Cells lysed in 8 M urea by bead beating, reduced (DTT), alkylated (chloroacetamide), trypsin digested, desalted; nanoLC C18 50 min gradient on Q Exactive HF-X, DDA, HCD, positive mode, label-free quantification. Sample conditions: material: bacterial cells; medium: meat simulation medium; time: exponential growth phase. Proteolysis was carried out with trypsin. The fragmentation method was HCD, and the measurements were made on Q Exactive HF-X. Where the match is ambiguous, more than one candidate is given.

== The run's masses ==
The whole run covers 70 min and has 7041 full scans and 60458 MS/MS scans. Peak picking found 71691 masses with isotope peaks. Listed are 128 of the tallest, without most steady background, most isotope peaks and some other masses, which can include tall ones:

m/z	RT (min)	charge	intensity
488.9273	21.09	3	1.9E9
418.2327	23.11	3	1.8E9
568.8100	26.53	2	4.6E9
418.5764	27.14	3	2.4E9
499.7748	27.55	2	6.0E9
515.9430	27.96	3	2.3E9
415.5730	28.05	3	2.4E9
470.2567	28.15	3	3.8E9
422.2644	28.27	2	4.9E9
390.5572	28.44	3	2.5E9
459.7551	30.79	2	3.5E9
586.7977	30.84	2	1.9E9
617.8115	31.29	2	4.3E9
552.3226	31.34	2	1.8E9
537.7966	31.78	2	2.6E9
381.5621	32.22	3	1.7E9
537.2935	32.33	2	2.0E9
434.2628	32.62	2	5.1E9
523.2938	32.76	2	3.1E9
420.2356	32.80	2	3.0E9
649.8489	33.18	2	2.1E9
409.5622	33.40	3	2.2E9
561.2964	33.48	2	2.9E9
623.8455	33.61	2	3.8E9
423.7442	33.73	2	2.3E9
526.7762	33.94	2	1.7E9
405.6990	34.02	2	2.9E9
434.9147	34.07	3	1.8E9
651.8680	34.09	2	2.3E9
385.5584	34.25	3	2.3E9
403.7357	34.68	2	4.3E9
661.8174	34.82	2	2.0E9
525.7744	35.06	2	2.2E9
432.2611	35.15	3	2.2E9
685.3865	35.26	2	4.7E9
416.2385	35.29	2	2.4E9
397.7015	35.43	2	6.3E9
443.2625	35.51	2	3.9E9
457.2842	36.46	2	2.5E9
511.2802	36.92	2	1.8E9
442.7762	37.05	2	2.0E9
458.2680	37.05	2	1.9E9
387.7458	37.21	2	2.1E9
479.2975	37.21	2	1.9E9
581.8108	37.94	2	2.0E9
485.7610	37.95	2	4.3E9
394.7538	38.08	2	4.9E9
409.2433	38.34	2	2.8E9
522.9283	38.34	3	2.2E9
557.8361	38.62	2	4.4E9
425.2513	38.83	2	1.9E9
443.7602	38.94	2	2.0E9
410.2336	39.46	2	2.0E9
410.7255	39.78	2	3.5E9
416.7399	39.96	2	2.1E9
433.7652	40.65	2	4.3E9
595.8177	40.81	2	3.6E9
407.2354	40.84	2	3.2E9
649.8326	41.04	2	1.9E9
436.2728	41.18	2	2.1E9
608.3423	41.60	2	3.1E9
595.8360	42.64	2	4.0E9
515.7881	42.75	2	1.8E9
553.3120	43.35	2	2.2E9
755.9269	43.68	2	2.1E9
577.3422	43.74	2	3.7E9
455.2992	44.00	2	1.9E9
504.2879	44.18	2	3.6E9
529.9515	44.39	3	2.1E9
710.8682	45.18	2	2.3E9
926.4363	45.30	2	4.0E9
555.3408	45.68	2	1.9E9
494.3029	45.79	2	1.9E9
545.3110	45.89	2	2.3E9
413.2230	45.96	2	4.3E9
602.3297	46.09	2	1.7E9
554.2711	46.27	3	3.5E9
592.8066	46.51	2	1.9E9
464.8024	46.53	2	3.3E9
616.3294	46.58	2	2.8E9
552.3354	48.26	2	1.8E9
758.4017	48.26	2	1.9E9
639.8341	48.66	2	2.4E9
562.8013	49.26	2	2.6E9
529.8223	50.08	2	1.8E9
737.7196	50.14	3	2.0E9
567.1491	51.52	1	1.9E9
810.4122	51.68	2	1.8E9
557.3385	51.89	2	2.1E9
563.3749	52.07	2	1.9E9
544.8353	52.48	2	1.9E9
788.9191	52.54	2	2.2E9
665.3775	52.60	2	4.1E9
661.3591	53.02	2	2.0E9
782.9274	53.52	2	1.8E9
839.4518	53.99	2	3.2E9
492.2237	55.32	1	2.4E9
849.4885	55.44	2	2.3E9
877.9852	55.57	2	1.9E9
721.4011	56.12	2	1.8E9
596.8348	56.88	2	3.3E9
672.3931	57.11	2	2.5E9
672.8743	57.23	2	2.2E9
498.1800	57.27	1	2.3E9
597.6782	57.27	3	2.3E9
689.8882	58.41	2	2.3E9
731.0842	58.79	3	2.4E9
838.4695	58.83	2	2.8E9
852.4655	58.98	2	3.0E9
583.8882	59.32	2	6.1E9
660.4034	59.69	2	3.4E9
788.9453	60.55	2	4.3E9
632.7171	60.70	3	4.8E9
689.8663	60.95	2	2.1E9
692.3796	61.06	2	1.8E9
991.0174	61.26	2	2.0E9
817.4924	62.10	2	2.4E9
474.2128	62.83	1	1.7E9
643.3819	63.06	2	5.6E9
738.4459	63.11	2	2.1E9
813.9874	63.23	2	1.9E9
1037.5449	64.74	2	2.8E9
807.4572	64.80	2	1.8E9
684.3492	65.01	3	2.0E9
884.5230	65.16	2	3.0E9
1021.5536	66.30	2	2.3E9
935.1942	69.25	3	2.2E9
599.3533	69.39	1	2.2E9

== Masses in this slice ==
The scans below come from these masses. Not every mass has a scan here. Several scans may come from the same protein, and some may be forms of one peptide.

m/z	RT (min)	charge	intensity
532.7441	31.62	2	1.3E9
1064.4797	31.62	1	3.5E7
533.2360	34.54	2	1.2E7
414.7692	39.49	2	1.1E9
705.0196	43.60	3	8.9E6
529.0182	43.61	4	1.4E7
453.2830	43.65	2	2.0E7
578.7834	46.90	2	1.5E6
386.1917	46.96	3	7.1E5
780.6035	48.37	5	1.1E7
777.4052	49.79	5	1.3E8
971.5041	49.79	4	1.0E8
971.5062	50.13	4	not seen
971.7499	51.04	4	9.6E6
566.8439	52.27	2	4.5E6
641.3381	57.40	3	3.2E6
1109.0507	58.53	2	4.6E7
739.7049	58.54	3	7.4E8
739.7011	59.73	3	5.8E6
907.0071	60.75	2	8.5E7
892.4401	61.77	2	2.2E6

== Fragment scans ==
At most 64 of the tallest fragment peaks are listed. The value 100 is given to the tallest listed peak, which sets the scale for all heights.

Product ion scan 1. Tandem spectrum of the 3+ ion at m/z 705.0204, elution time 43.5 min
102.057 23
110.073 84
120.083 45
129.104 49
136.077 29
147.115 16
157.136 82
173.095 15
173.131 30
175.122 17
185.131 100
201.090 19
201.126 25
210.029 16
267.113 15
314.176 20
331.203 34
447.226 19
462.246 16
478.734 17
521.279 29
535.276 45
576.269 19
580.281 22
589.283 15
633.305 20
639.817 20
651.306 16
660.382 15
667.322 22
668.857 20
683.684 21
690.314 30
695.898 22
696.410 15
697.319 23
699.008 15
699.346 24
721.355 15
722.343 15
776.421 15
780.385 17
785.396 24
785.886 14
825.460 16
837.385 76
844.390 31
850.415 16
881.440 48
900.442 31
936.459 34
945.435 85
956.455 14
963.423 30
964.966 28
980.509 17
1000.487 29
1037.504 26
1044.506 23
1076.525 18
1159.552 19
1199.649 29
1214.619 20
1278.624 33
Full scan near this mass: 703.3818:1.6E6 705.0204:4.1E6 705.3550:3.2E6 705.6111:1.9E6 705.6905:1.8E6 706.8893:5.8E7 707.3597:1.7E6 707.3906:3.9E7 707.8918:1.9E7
Assigned peaks: {"y1+": 175.122, "y6+": 697.319, "y7+": 844.390, "y8+": 945.435, "y9+": 1044.506, "y11+": 1278.624, "y11++": 639.817, "y12++": 721.355, "y13++": 785.396, "y15++": 900.442, "y16++": 964.966, "y17++": 1000.487, "y17+++": 667.322, "b2+": 185.131, "b3+": 314.176, "b9++": 535.276, "y5-NH3++": 267.113, "y7-CH4SO+": 780.385, "y8-CH4SO+": 881.440, "y9-CH4SO+": 980.509, "y11-CH4SO+": 1214.619, "y16-NH3++": 956.455, "a2+": 157.136, "precursor-CH4SO+++": 683.684, "precursor-NH3+++": 699.346, "AE-CO internal": 173.095, "VT-CO internal": 173.131, "AE internal": 201.090, "VT internal": 201.126, "immonium E": 102.057, "immonium H": 110.073, "immonium F": 120.083, "immonium Y": 136.077}
Top hit: IAETEKYPHVTFFM[+15.9949]NGGR
Confidence: very strong, 99%

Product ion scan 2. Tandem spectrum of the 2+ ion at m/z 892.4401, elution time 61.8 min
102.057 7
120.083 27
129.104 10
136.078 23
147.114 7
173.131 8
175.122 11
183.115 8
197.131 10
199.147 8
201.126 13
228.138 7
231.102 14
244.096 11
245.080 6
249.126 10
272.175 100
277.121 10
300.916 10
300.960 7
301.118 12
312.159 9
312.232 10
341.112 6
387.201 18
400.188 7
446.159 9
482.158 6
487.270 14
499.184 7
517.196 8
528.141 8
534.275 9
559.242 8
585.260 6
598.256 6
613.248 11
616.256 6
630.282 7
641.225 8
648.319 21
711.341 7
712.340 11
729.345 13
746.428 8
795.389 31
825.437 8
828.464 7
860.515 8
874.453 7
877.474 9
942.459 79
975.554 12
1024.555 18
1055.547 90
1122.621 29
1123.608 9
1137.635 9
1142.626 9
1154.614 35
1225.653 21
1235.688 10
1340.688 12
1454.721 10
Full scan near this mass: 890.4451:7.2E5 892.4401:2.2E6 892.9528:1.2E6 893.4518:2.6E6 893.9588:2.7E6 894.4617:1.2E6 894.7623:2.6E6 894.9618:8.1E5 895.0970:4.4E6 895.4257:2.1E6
Assigned peaks: {"y2+": 231.102, "y3+": 387.201, "y4+": 534.275, "y5+": 648.319, "y6+": 795.389, "y7+": 942.459, "y8+": 1055.547, "y9+": 1154.614, "y10+": 1225.653, "y11+": 1340.688, "y12+": 1454.721, "b2+": 201.126, "b5+": 559.242, "b6+": 630.282, "b7+": 729.345, "b2-H2O+": 183.115, "b3-H2O+": 312.159, "b7-H2O+": 711.341, "a2+": 173.131, "EN internal": 244.096, "NDA internal": 301.118, "NDAV internal": 400.188, "SEND internal": 446.159, "immonium E": 102.057, "immonium F": 120.083}
Top hit: LSENDAVIFFNFRPD
Confidence: strong, 90%

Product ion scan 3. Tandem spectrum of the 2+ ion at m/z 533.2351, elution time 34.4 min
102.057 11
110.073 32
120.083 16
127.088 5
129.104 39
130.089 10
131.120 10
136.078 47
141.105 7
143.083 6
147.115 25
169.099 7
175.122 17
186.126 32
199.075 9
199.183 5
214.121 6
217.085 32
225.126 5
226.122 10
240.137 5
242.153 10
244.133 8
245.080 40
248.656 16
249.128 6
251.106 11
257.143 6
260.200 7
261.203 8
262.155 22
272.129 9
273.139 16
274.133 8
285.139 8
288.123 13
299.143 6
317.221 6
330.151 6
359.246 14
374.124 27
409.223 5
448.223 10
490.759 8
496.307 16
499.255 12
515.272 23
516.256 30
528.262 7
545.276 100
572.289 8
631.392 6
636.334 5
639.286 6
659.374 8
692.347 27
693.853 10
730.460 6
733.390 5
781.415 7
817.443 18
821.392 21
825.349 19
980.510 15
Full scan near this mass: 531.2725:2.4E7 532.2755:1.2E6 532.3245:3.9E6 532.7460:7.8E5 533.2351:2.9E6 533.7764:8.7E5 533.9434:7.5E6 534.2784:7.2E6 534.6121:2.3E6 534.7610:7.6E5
Assigned peaks: {"y1+": 175.122, "y2+": 262.155, "y4+": 448.223, "y5+": 545.276, "y5++": 273.139, "y6+": 692.347, "y7+": 821.392, "b2+": 245.080, "b3+": 374.124, "a2+": 217.085, "immonium E": 102.057, "immonium F": 120.083}
Top hit: N[+0.9840]EEFPGESR
Confidence: very strong, 98%

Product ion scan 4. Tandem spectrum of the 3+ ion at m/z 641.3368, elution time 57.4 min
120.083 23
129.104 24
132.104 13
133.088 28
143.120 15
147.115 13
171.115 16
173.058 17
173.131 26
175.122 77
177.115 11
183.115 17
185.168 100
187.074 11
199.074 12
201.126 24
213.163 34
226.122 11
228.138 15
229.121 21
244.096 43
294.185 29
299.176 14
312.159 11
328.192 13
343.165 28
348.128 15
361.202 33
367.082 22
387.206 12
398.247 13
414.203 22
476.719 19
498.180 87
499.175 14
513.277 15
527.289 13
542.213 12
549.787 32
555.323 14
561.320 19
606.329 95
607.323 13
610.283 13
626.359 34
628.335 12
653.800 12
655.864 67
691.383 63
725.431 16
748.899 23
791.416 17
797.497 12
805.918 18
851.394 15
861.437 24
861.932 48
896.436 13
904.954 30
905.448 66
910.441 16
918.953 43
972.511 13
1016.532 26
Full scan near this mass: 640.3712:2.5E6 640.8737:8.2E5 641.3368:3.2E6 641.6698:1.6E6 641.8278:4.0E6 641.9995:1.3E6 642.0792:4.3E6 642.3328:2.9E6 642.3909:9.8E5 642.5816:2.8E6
Assigned peaks: {"y1+": 175.122, "y3+": 387.206, "y8++": 549.787, "y9++": 606.329, "y10++": 655.864, "y11++": 691.383, "y12++": 748.899, "y13++": 805.918, "y14++": 861.437, "y15++": 904.954, "b2+": 201.126, "b3+": 312.159, "y15-NH3++": 896.436, "b2-H2O+": 183.115, "a2+": 173.131, "immonium F": 120.083, "y14++ 13C": 861.932}
Top hit: LSE[-18.0106]NDAVIFFNFRPDR
Confidence: strong, 90%

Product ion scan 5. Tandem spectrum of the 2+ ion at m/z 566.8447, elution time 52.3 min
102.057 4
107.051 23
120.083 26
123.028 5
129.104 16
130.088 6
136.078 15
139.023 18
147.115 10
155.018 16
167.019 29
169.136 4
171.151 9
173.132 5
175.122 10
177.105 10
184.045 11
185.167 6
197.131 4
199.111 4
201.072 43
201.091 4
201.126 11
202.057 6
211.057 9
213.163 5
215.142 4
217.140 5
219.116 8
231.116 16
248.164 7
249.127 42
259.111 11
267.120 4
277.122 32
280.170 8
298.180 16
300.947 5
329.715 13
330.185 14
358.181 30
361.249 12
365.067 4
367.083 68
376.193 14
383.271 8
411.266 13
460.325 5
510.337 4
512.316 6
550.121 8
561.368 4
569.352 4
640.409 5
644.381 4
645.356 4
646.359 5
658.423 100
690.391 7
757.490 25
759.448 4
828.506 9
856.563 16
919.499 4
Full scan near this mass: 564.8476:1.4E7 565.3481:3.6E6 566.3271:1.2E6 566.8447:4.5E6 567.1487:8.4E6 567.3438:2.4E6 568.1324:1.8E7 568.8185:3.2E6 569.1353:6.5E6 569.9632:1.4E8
Assigned peaks: {"y1+": 147.115, "y2+": 248.164, "y3+": 361.249, "y5+": 561.368, "y6+": 658.423, "y6++": 329.715, "y7+": 757.490, "y8+": 856.563, "b2+": 277.122, "b3+": 376.193, "y1-H2O+": 129.104, "y1-NH3+": 130.088, "y6-H2O+": 640.409, "b2-H2O+": 259.111, "b3-H2O+": 358.181, "a1+": 102.057, "a2+": 249.127, "VP-CO internal": 169.136, "TV-CO internal": 173.132, "VI-CO internal": 185.167, "VP internal": 197.131, "PT internal": 199.111, "TV internal": 201.126, "VI internal": 213.163, "IT internal": 215.142, "VPT-H2O internal": 280.170, "VPT internal": 298.180, "PTVI internal": 411.266, "PTVIT internal": 512.316, "immonium F": 120.083}
Top hit: EFVVPTVITK
Confidence: very strong, 99%

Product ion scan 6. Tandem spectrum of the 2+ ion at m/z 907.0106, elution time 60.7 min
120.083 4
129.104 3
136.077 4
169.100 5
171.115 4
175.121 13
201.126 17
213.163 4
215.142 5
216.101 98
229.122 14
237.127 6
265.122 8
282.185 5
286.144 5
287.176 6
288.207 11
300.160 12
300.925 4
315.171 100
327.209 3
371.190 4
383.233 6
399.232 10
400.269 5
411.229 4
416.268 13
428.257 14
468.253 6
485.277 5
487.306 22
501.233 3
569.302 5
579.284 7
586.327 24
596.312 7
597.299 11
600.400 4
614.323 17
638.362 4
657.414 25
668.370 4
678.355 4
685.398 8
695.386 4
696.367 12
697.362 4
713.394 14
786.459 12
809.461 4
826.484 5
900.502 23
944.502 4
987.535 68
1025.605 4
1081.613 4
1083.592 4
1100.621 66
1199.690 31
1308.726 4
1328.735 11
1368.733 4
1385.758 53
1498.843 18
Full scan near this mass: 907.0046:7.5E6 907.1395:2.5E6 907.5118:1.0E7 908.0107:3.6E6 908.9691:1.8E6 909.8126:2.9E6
Assigned peaks: {"y1+": 175.121, "y2+": 288.207, "y3+": 416.268, "y4+": 487.306, "y6+": 657.414, "y7+": 786.459, "y8+": 900.502, "y9+": 987.535, "y10+": 1100.621, "y11+": 1199.690, "y12+": 1328.735, "y13+": 1385.758, "y14+": 1498.843, "b2+": 216.101, "b3+": 315.171, "b4+": 428.257, "b5+": 485.277, "b6+": 614.323, "b7+": 713.394, "b8+": 826.484, "y10-NH3+": 1083.592, "y13-NH3+": 1368.733, "b4-NH3+": 411.229, "b5-NH3+": 468.253, "b6-H2O+": 596.312, "b6-NH3+": 597.299, "b7-H2O+": 695.386, "b7-NH3+": 696.367, "a3+": 287.176, "a6+": 586.327, "a7+": 685.398, "LG internal": 171.115, "LS internal": 201.126, "VL internal": 213.163, "EV internal": 229.122, "GEV internal": 286.144, "LGE internal": 300.160, "NVL internal": 327.209, "VLGE internal": 399.232}
Top hit: TNVLGEVLSNEGLAQLR
Confidence: very strong, 99%

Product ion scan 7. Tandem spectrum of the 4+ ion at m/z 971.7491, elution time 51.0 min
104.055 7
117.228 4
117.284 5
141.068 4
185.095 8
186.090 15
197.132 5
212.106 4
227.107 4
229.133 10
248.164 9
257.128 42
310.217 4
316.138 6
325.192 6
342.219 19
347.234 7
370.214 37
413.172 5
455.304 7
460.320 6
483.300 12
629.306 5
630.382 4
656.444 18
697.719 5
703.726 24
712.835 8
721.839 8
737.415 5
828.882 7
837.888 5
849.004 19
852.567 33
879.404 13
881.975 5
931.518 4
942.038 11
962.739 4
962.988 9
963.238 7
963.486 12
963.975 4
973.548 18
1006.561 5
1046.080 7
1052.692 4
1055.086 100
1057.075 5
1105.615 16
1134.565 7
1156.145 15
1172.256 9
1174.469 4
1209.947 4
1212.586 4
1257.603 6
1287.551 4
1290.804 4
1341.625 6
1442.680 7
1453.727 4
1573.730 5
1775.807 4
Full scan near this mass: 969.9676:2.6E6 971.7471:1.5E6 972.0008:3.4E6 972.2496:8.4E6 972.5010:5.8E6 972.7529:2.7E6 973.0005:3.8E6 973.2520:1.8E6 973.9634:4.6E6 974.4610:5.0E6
Assigned peaks: {"y2+": 248.164, "y3+": 347.234, "y4+": 460.320, "y6+": 656.444, "y8+": 852.567, "y10+": 1052.692, "y12+": 1290.804, "y16++": 849.004, "y18++": 942.038, "y19++": 1006.561, "y20++": 1055.086, "y20+++": 703.726, "y21++": 1105.615, "y21+++": 737.415, "y22++": 1156.145, "y32+++": 1134.565, "y33+++": 1172.256, "y34+++": 1209.947, "b3+": 186.090, "b4+": 257.128, "b5+": 370.214, "b6+": 483.300, "b13+": 1212.586, "b14+": 1341.625, "b15+": 1442.680, "b15++": 721.839, "b16+": 1573.730, "b17++": 837.888, "b18+": 1775.807, "y20-H2O++": 1046.080, "b15-H2O++": 712.835, "b17-H2O++": 828.882, "b18-H2O++": 879.404, "a4+": 229.133, "a5+": 342.219, "a6+": 455.304, "VP internal": 197.132, "PE internal": 227.107, "PVI internal": 310.217, "PEGE internal": 413.172, "immonium M": 104.055}
Top hit: GGAAIIFADHGN[+0.9840]SETMTTPEGEPHTAHTTVPVPVIVTK
Confidence: strong, 85%
Other candidates: anything else - very weak, 15%

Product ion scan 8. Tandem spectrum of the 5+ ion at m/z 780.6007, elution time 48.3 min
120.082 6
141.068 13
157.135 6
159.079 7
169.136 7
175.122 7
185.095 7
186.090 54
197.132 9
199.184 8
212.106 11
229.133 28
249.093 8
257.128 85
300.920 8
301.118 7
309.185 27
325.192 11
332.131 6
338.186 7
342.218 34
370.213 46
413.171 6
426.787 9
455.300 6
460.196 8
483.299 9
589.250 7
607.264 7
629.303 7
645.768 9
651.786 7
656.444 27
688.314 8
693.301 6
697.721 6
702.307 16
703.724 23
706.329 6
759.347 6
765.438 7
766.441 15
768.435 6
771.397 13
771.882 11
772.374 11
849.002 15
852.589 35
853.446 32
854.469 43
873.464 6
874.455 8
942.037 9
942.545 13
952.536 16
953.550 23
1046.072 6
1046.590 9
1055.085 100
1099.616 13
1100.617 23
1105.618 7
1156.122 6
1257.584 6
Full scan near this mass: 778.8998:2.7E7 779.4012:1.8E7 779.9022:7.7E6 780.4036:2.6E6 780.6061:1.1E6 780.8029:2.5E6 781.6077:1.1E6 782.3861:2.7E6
Relative to scan 7, the neutral mass is about 15.00 Da heavier. The peaks in common include that scan's b5+, b6+, y6+, y16++, y18++, y20++, y20+++ and y21++.
Assigned peaks: {"y6+": 656.444, "y8++": 426.787, "y16++": 849.002, "y18++": 942.037, "y20++": 1055.085, "y20+++": 703.724, "y21++": 1105.618, "b3+": 186.090, "b4+": 257.128, "b5+": 370.213, "b6+": 483.299, "y20-H2O++": 1046.072, "a4+": 229.133, "a5+": 342.218, "a6+": 455.300, "PEGE internal": 413.171, "immonium F": 120.082, "y18++ 13C": 942.545}
Top hit: GGAAIIFADHGNSETM[+15.9949]TTPEGEPHTAHTTVPVPVIVTK
Confidence: strong, 90%

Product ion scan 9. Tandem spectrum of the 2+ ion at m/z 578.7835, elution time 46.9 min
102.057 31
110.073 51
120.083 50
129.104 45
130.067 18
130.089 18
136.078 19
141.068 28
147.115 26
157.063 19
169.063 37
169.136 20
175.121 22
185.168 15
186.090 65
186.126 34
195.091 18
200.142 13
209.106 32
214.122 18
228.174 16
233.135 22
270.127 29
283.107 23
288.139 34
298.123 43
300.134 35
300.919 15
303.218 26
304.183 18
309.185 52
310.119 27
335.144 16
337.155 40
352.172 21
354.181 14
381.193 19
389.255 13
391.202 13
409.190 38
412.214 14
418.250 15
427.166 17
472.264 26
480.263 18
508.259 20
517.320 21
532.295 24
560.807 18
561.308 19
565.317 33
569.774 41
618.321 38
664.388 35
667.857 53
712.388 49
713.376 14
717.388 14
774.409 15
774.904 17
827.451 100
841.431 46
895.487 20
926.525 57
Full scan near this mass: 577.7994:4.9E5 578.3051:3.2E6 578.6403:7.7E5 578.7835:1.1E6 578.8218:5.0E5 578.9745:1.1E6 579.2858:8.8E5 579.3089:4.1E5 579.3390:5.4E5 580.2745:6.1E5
Assigned peaks: {"y1+": 147.115, "y2+": 303.218, "y3+": 418.250, "y4+": 565.317, "y5+": 712.388, "y6+": 841.431, "y1-H2O+": 129.104, "y1-NH3+": 130.089, "y6-H2O++": 412.214, "b2-H2O+": 298.123, "b3-H2O+": 427.166, "a1+": 102.057, "a2+": 288.139, "precursor-H2O++": 569.774, "immonium F": 120.083}
Top hit: EWEFFDRK
Confidence: strong, 90%
Probable second peptide in the scan: ANNVVDGHVYFQLTR, charge 3, m/z 578.31; its peaks: y1+ 175.121, b2+ 186.090, b3+ 300.134, y3+ 389.255, y4+ 517.320, y5+ 664.388, y6+ 827.451, y7+ 926.525

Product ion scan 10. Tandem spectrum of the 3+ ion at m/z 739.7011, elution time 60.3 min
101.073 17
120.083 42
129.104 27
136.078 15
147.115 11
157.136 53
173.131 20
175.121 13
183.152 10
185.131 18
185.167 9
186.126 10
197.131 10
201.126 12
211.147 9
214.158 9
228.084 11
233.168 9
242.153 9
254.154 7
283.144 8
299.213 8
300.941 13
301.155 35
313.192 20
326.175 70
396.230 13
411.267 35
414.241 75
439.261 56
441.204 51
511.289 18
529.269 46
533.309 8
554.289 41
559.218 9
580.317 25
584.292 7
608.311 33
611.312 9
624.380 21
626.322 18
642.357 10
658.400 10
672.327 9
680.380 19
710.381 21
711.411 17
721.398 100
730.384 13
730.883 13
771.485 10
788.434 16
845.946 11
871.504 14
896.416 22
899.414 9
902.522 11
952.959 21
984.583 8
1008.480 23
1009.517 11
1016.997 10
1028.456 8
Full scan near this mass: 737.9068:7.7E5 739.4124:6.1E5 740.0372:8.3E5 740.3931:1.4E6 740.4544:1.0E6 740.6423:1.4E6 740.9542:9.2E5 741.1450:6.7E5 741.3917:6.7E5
Assigned peaks: {"y1+": 175.121, "y4+": 584.292, "y6+": 899.414, "y7+": 1028.456, "y14++": 896.416, "y15++": 952.959, "y16++": 1016.997, "b2+": 185.131, "b3+": 313.192, "y6-H2O++": 441.204, "y16-NH3++": 1008.480, "b7-H2O+": 680.380, "a2+": 157.136, "immonium Q": 101.073, "immonium F": 120.083}
Top hit: AIQLSNAFTDKEWEFFDR
Confidence: strong, 90%

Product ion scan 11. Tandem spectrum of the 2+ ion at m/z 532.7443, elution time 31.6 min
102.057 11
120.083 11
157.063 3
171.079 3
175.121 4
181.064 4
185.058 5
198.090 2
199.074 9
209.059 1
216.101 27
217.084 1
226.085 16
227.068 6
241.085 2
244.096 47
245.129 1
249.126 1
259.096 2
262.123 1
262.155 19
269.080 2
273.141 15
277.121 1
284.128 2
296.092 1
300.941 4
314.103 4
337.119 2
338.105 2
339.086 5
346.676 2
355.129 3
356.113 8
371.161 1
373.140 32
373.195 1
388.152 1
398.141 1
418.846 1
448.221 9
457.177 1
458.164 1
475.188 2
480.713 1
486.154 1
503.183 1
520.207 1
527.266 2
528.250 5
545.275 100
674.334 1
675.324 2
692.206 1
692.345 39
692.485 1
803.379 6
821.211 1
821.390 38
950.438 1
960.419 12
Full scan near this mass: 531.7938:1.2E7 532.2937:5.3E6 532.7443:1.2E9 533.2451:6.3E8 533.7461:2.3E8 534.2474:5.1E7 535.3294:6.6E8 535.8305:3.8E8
Compared with scan 3, this peptide measures about 0.98 Da lighter. Recurring here: scan 3's y1+, y2+, y4+, y5+, y5++, y6+ and y7+. Moved by the same mass: that scan's b2+ to 244.096, b3+ to 373.140.
Assigned peaks: {"y1+": 175.121, "y2+": 262.155, "y4+": 448.221, "y5+": 545.275, "y5++": 273.141, "y6+": 692.345, "y6++": 346.676, "y7+": 821.390, "y8+": 950.438, "b2+": 244.096, "b3+": 373.140, "b4+": 520.207, "y2-NH3+": 245.129, "y5-H2O+": 527.266, "y5-NH3+": 528.250, "y6-H2O+": 674.334, "y6-NH3+": 675.324, "y7-H2O+": 803.379, "b2-H2O+": 226.085, "b2-NH3+": 227.068, "b3-H2O+": 355.129, "b3-NH3+": 356.113, "b4-NH3+": 503.183, "a2+": 216.101, "ES-H2O internal": 199.074, "ES internal": 217.084, "EE-H2O internal": 241.085, "EF-CO internal": 249.126, "EE internal": 259.096, "EF internal": 277.121, "PGE internal": 284.128, "PGES internal": 371.161, "immonium E": 102.057, "immonium F": 120.083}
Top hit: NEEFPGESR
Confidence: very strong, 99%

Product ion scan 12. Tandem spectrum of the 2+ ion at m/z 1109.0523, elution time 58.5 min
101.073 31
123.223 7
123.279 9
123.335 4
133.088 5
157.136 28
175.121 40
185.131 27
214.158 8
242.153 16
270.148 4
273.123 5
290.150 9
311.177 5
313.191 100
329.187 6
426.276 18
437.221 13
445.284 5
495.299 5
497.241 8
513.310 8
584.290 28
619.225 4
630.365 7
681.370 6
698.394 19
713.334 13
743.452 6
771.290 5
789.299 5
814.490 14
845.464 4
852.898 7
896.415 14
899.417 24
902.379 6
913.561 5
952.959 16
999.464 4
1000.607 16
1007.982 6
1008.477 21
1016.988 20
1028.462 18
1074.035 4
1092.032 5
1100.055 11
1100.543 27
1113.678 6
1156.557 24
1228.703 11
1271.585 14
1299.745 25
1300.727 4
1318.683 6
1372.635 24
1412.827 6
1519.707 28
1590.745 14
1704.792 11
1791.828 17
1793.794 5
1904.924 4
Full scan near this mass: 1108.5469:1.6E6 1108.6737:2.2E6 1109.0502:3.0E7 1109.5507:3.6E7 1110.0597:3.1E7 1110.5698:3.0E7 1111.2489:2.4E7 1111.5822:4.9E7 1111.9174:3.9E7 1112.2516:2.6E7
The same neutral mass as scan 10, in a different charge state, but 2 min earlier. Recurring here: scan 10's b3+, y1+, y4+, y6+, y7+, y14++, y15++ and y16++.
Assigned peaks: {"y1+": 175.121, "y2+": 290.150, "y3+": 437.221, "y4+": 584.290, "y5+": 713.334, "y6+": 899.417, "y7+": 1028.462, "y8+": 1156.557, "y9+": 1271.585, "y10+": 1372.635, "y11+": 1519.707, "y12+": 1590.745, "y13+": 1704.792, "y13++": 852.898, "y14+": 1791.828, "y14++": 896.415, "y15+": 1904.924, "y15++": 952.959, "y16++": 1016.988, "b2+": 185.131, "b3+": 313.191, "b4+": 426.276, "b5+": 513.310, "b7+": 698.394, "b8+": 845.464, "b12+": 1318.683, "y2-NH3+": 273.123, "y16-H2O++": 1007.982, "y16-NH3++": 1008.477, "b5-H2O+": 495.299, "b7-NH3+": 681.370, "a2+": 157.136, "precursor-NH3++": 1100.543, "IQ-CO internal": 214.158, "IQ internal": 242.153, "QLS-H2O internal": 311.177, "QLS internal": 329.187, "immonium Q": 101.073}
Top hit: AIQLSNAFTDKEWEFFDR
Confidence: very strong, 99%

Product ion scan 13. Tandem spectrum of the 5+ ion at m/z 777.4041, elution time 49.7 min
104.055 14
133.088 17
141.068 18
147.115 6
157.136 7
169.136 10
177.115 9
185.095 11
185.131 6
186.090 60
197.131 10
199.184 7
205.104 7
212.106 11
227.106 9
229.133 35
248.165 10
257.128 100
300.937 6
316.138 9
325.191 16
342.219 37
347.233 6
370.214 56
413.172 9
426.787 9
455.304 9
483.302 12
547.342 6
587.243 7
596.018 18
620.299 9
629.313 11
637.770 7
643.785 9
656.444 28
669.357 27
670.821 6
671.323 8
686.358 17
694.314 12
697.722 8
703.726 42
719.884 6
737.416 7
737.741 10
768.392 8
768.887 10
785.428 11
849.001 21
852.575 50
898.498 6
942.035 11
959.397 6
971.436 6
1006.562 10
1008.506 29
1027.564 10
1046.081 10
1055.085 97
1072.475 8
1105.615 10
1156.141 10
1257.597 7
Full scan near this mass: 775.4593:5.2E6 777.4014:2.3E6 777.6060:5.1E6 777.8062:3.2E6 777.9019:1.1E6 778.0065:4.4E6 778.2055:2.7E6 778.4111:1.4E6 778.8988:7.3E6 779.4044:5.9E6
Against scan 7, this peptide measures about 0.98 Da lighter. Shared peaks include that scan's y16++, y18++, y19++, y20++, y20+++, y21++, y21+++ and y22++.
Assigned peaks: {"y1+": 147.115, "y2+": 248.165, "y3+": 347.233, "y6+": 656.444, "y8+": 852.575, "y8++": 426.787, "y16++": 849.001, "y18++": 942.035, "y19++": 1006.562, "y20++": 1055.085, "y20+++": 703.726, "y21++": 1105.615, "y21+++": 737.416, "y22++": 1156.141, "b3+": 186.090, "b4+": 257.128, "b5+": 370.214, "b6+": 483.302, "b14++": 670.821, "y20-H2O++": 1046.081, "a4+": 229.133, "a5+": 342.219, "a6+": 455.304, "AI-CO internal": 157.136, "VP-CO internal": 169.136, "AI internal": 185.131, "VP internal": 197.131, "PE internal": 227.106, "PEGE internal": 413.172, "immonium M": 104.055, "b14++ 13C": 671.323}
Top hit: GGAAIIFADHGNSETMTTPEGEPHTAHTTVPVPVIVTK
Confidence: strong, 90%

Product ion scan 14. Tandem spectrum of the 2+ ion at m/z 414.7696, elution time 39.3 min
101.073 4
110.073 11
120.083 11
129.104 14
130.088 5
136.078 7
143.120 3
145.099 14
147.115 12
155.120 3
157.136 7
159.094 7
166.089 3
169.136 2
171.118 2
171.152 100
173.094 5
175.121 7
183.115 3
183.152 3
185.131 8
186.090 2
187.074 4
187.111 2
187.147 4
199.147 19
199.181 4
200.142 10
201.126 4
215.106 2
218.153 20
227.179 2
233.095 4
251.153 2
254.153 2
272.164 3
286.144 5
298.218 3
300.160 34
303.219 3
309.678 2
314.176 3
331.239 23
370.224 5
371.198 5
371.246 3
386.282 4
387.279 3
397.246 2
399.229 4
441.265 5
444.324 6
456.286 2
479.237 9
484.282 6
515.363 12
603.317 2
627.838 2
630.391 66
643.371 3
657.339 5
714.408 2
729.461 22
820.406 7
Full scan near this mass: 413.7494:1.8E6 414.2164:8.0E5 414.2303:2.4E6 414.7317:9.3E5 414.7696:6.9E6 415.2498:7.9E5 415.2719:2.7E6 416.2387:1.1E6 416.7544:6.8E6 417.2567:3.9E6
Assigned peaks: {"y1+": 147.115, "y2+": 218.153, "y3+": 331.239, "y4+": 444.324, "y5+": 515.363, "y6+": 630.391, "y7+": 729.461, "b2+": 199.147, "b3+": 314.176, "y1-H2O+": 129.104, "y1-NH3+": 130.088, "y2-H2O+": 200.142, "y2-NH3+": 201.126, "a2+": 171.152, "AL-CO internal": 157.136, "AL internal": 185.131, "DA internal": 187.074, "VD-CO internal": 187.111, "VD internal": 215.106, "LI internal": 227.179, "VDA internal": 286.144, "ALI internal": 298.218, "DAL internal": 300.160, "VDAL internal": 399.229}
Top hit: VVDALIAK
Confidence: weak, 50%
Other candidates: VVDAILAK - weak, 50%
Leucine and isoleucine cannot be told apart here.

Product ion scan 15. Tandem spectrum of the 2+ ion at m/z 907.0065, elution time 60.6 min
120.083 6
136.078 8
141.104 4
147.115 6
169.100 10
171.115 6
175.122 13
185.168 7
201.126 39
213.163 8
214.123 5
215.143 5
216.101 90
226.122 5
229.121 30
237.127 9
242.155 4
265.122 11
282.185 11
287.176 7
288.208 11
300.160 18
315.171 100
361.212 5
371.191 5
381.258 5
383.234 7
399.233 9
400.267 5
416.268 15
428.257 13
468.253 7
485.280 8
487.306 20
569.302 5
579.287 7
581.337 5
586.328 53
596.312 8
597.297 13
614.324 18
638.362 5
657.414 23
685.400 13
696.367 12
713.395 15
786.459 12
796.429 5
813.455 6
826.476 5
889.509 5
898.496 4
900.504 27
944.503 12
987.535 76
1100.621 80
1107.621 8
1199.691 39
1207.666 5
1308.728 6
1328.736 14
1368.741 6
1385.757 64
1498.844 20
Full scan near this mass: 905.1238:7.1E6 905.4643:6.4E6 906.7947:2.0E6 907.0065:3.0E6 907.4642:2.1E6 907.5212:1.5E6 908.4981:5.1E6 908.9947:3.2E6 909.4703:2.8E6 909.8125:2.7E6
The same precursor as scan 6 and at about the same time. Shared peaks include scan 6's y7+, y8+, y9+, y10+, y11+, y12+, y13+ and y14+.
Assigned peaks: {"y1+": 175.122, "y2+": 288.208, "y3+": 416.268, "y4+": 487.306, "y6+": 657.414, "y7+": 786.459, "y8+": 900.504, "y9+": 987.535, "y10+": 1100.621, "y11+": 1199.691, "y12+": 1328.736, "y13+": 1385.757, "y14+": 1498.844, "b2+": 216.101, "b3+": 315.171, "b4+": 428.257, "b5+": 485.280, "b6+": 614.324, "b7+": 713.395, "b8+": 826.476, "y13-NH3+": 1368.741, "b5-NH3+": 468.253, "b6-H2O+": 596.312, "b6-NH3+": 597.297, "b7-NH3+": 696.367, "a3+": 287.176, "a6+": 586.328, "a7+": 685.400, "precursor-NH3++": 898.496, "LG internal": 171.115, "VL-CO internal": 185.168, "LS internal": 201.126, "VL internal": 213.163, "NV internal": 214.123, "EV internal": 229.121, "QL internal": 242.155, "LGE internal": 300.160, "VLGE internal": 399.233}
Top hit: TNVLGEVLSNEGLAQLR
Confidence: very strong, 99%

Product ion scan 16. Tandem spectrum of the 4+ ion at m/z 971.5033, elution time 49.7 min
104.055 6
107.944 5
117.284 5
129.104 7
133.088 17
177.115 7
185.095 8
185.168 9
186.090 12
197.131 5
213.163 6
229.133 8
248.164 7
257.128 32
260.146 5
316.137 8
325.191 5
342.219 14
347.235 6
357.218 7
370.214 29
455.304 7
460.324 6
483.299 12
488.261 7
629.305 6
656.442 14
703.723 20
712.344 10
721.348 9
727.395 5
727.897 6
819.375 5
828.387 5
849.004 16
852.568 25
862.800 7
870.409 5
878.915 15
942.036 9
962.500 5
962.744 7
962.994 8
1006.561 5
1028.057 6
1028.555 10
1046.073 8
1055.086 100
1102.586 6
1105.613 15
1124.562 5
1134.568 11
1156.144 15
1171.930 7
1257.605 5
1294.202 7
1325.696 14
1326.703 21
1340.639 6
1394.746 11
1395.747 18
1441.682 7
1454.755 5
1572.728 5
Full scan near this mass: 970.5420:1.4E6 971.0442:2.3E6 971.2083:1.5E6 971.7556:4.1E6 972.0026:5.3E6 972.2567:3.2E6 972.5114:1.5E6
Same neutral mass as scan 13, at another charge and at about the same time. The peaks in common include that scan's y8+, y16++, y18++, y19++, y20++, y20+++, y21++ and y22++.
Assigned peaks: {"y2+": 248.164, "y3+": 347.235, "y4+": 460.324, "y6+": 656.442, "y8+": 852.568, "y16++": 849.004, "y18++": 942.036, "y19++": 1006.561, "y20++": 1055.086, "y20+++": 703.723, "y21++": 1105.613, "y22++": 1156.144, "y33+++": 1171.930, "b3+": 186.090, "b4+": 257.128, "b5+": 370.214, "b6+": 483.299, "b12+": 1124.562, "b14+": 1340.639, "b15+": 1441.682, "b15++": 721.348, "b16+": 1572.728, "y1-H2O+": 129.104, "y20-H2O++": 1046.073, "b15-H2O++": 712.344, "b17-H2O++": 828.387, "b18-H2O++": 878.915, "a4+": 229.133, "a5+": 342.219, "a6+": 455.304, "VI-CO internal": 185.168, "VP internal": 197.131, "VI internal": 213.163, "immonium M": 104.055}
Top hit: GGAAIIFADHGNSETMTTPEGEPHTAHTTVPVPVIVTK
Confidence: strong, 90%

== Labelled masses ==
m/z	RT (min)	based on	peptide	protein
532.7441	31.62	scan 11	NEEFPGESR	pgm
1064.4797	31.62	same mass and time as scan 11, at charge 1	NEEFPGESR	pgm
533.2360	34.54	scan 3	N[+0.9840]EEFPGESR	pgm
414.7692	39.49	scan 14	VVDALIAK (I or L uncertain)	pgm
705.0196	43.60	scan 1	IAETEKYPHVTFFM[+15.9949]NGGR	pgm
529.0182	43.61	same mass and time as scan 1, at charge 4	IAETEKYPHVTFFM[+15.9949]NGGR	pgm
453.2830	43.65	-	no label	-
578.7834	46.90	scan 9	EWEFFDRK	pgm
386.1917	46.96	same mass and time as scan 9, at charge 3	EWEFFDRK	pgm
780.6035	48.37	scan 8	GGAAIIFADHGNSETM[+15.9949]TTPEGEPHTAHTTVPVPVIVTK	pgm
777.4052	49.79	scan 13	GGAAIIFADHGNSETMTTPEGEPHTAHTTVPVPVIVTK	pgm
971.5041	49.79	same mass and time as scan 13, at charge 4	GGAAIIFADHGNSETMTTPEGEPHTAHTTVPVPVIVTK	pgm
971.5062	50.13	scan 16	GGAAIIFADHGNSETMTTPEGEPHTAHTTVPVPVIVTK	pgm
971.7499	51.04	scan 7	GGAAIIFADHGN[+0.9840]SETMTTPEGEPHTAHTTVPVPVIVTK	pgm
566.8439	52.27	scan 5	EFVVPTVITK	pgm
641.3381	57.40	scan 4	LSE[-18.0106]NDAVIFFNFRPDR	pgm
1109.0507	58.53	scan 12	AIQLSNAFTDKEWEFFDR	pgm
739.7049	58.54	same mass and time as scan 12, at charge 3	AIQLSNAFTDKEWEFFDR	pgm
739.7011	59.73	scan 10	AIQLSNAFTDKEWEFFDR	pgm
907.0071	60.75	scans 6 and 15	TNVLGEVLSNEGLAQLR	pgm
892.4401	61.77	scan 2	LSENDAVIFFNFRPD	pgm

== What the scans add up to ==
- Scans 1, 2, 3, 4, 5, 6, 7, 8, 9, 10, 11, 12, 13, 14, 15 and 16: 10 peptides of 2,3-bisphosphoglycerate-independent phosphoglycerate mutase (pgm, A0A2X0R8V4). These scans cover residues 231-240, 248-282, 312-355 and 426-471 of its 509 residues.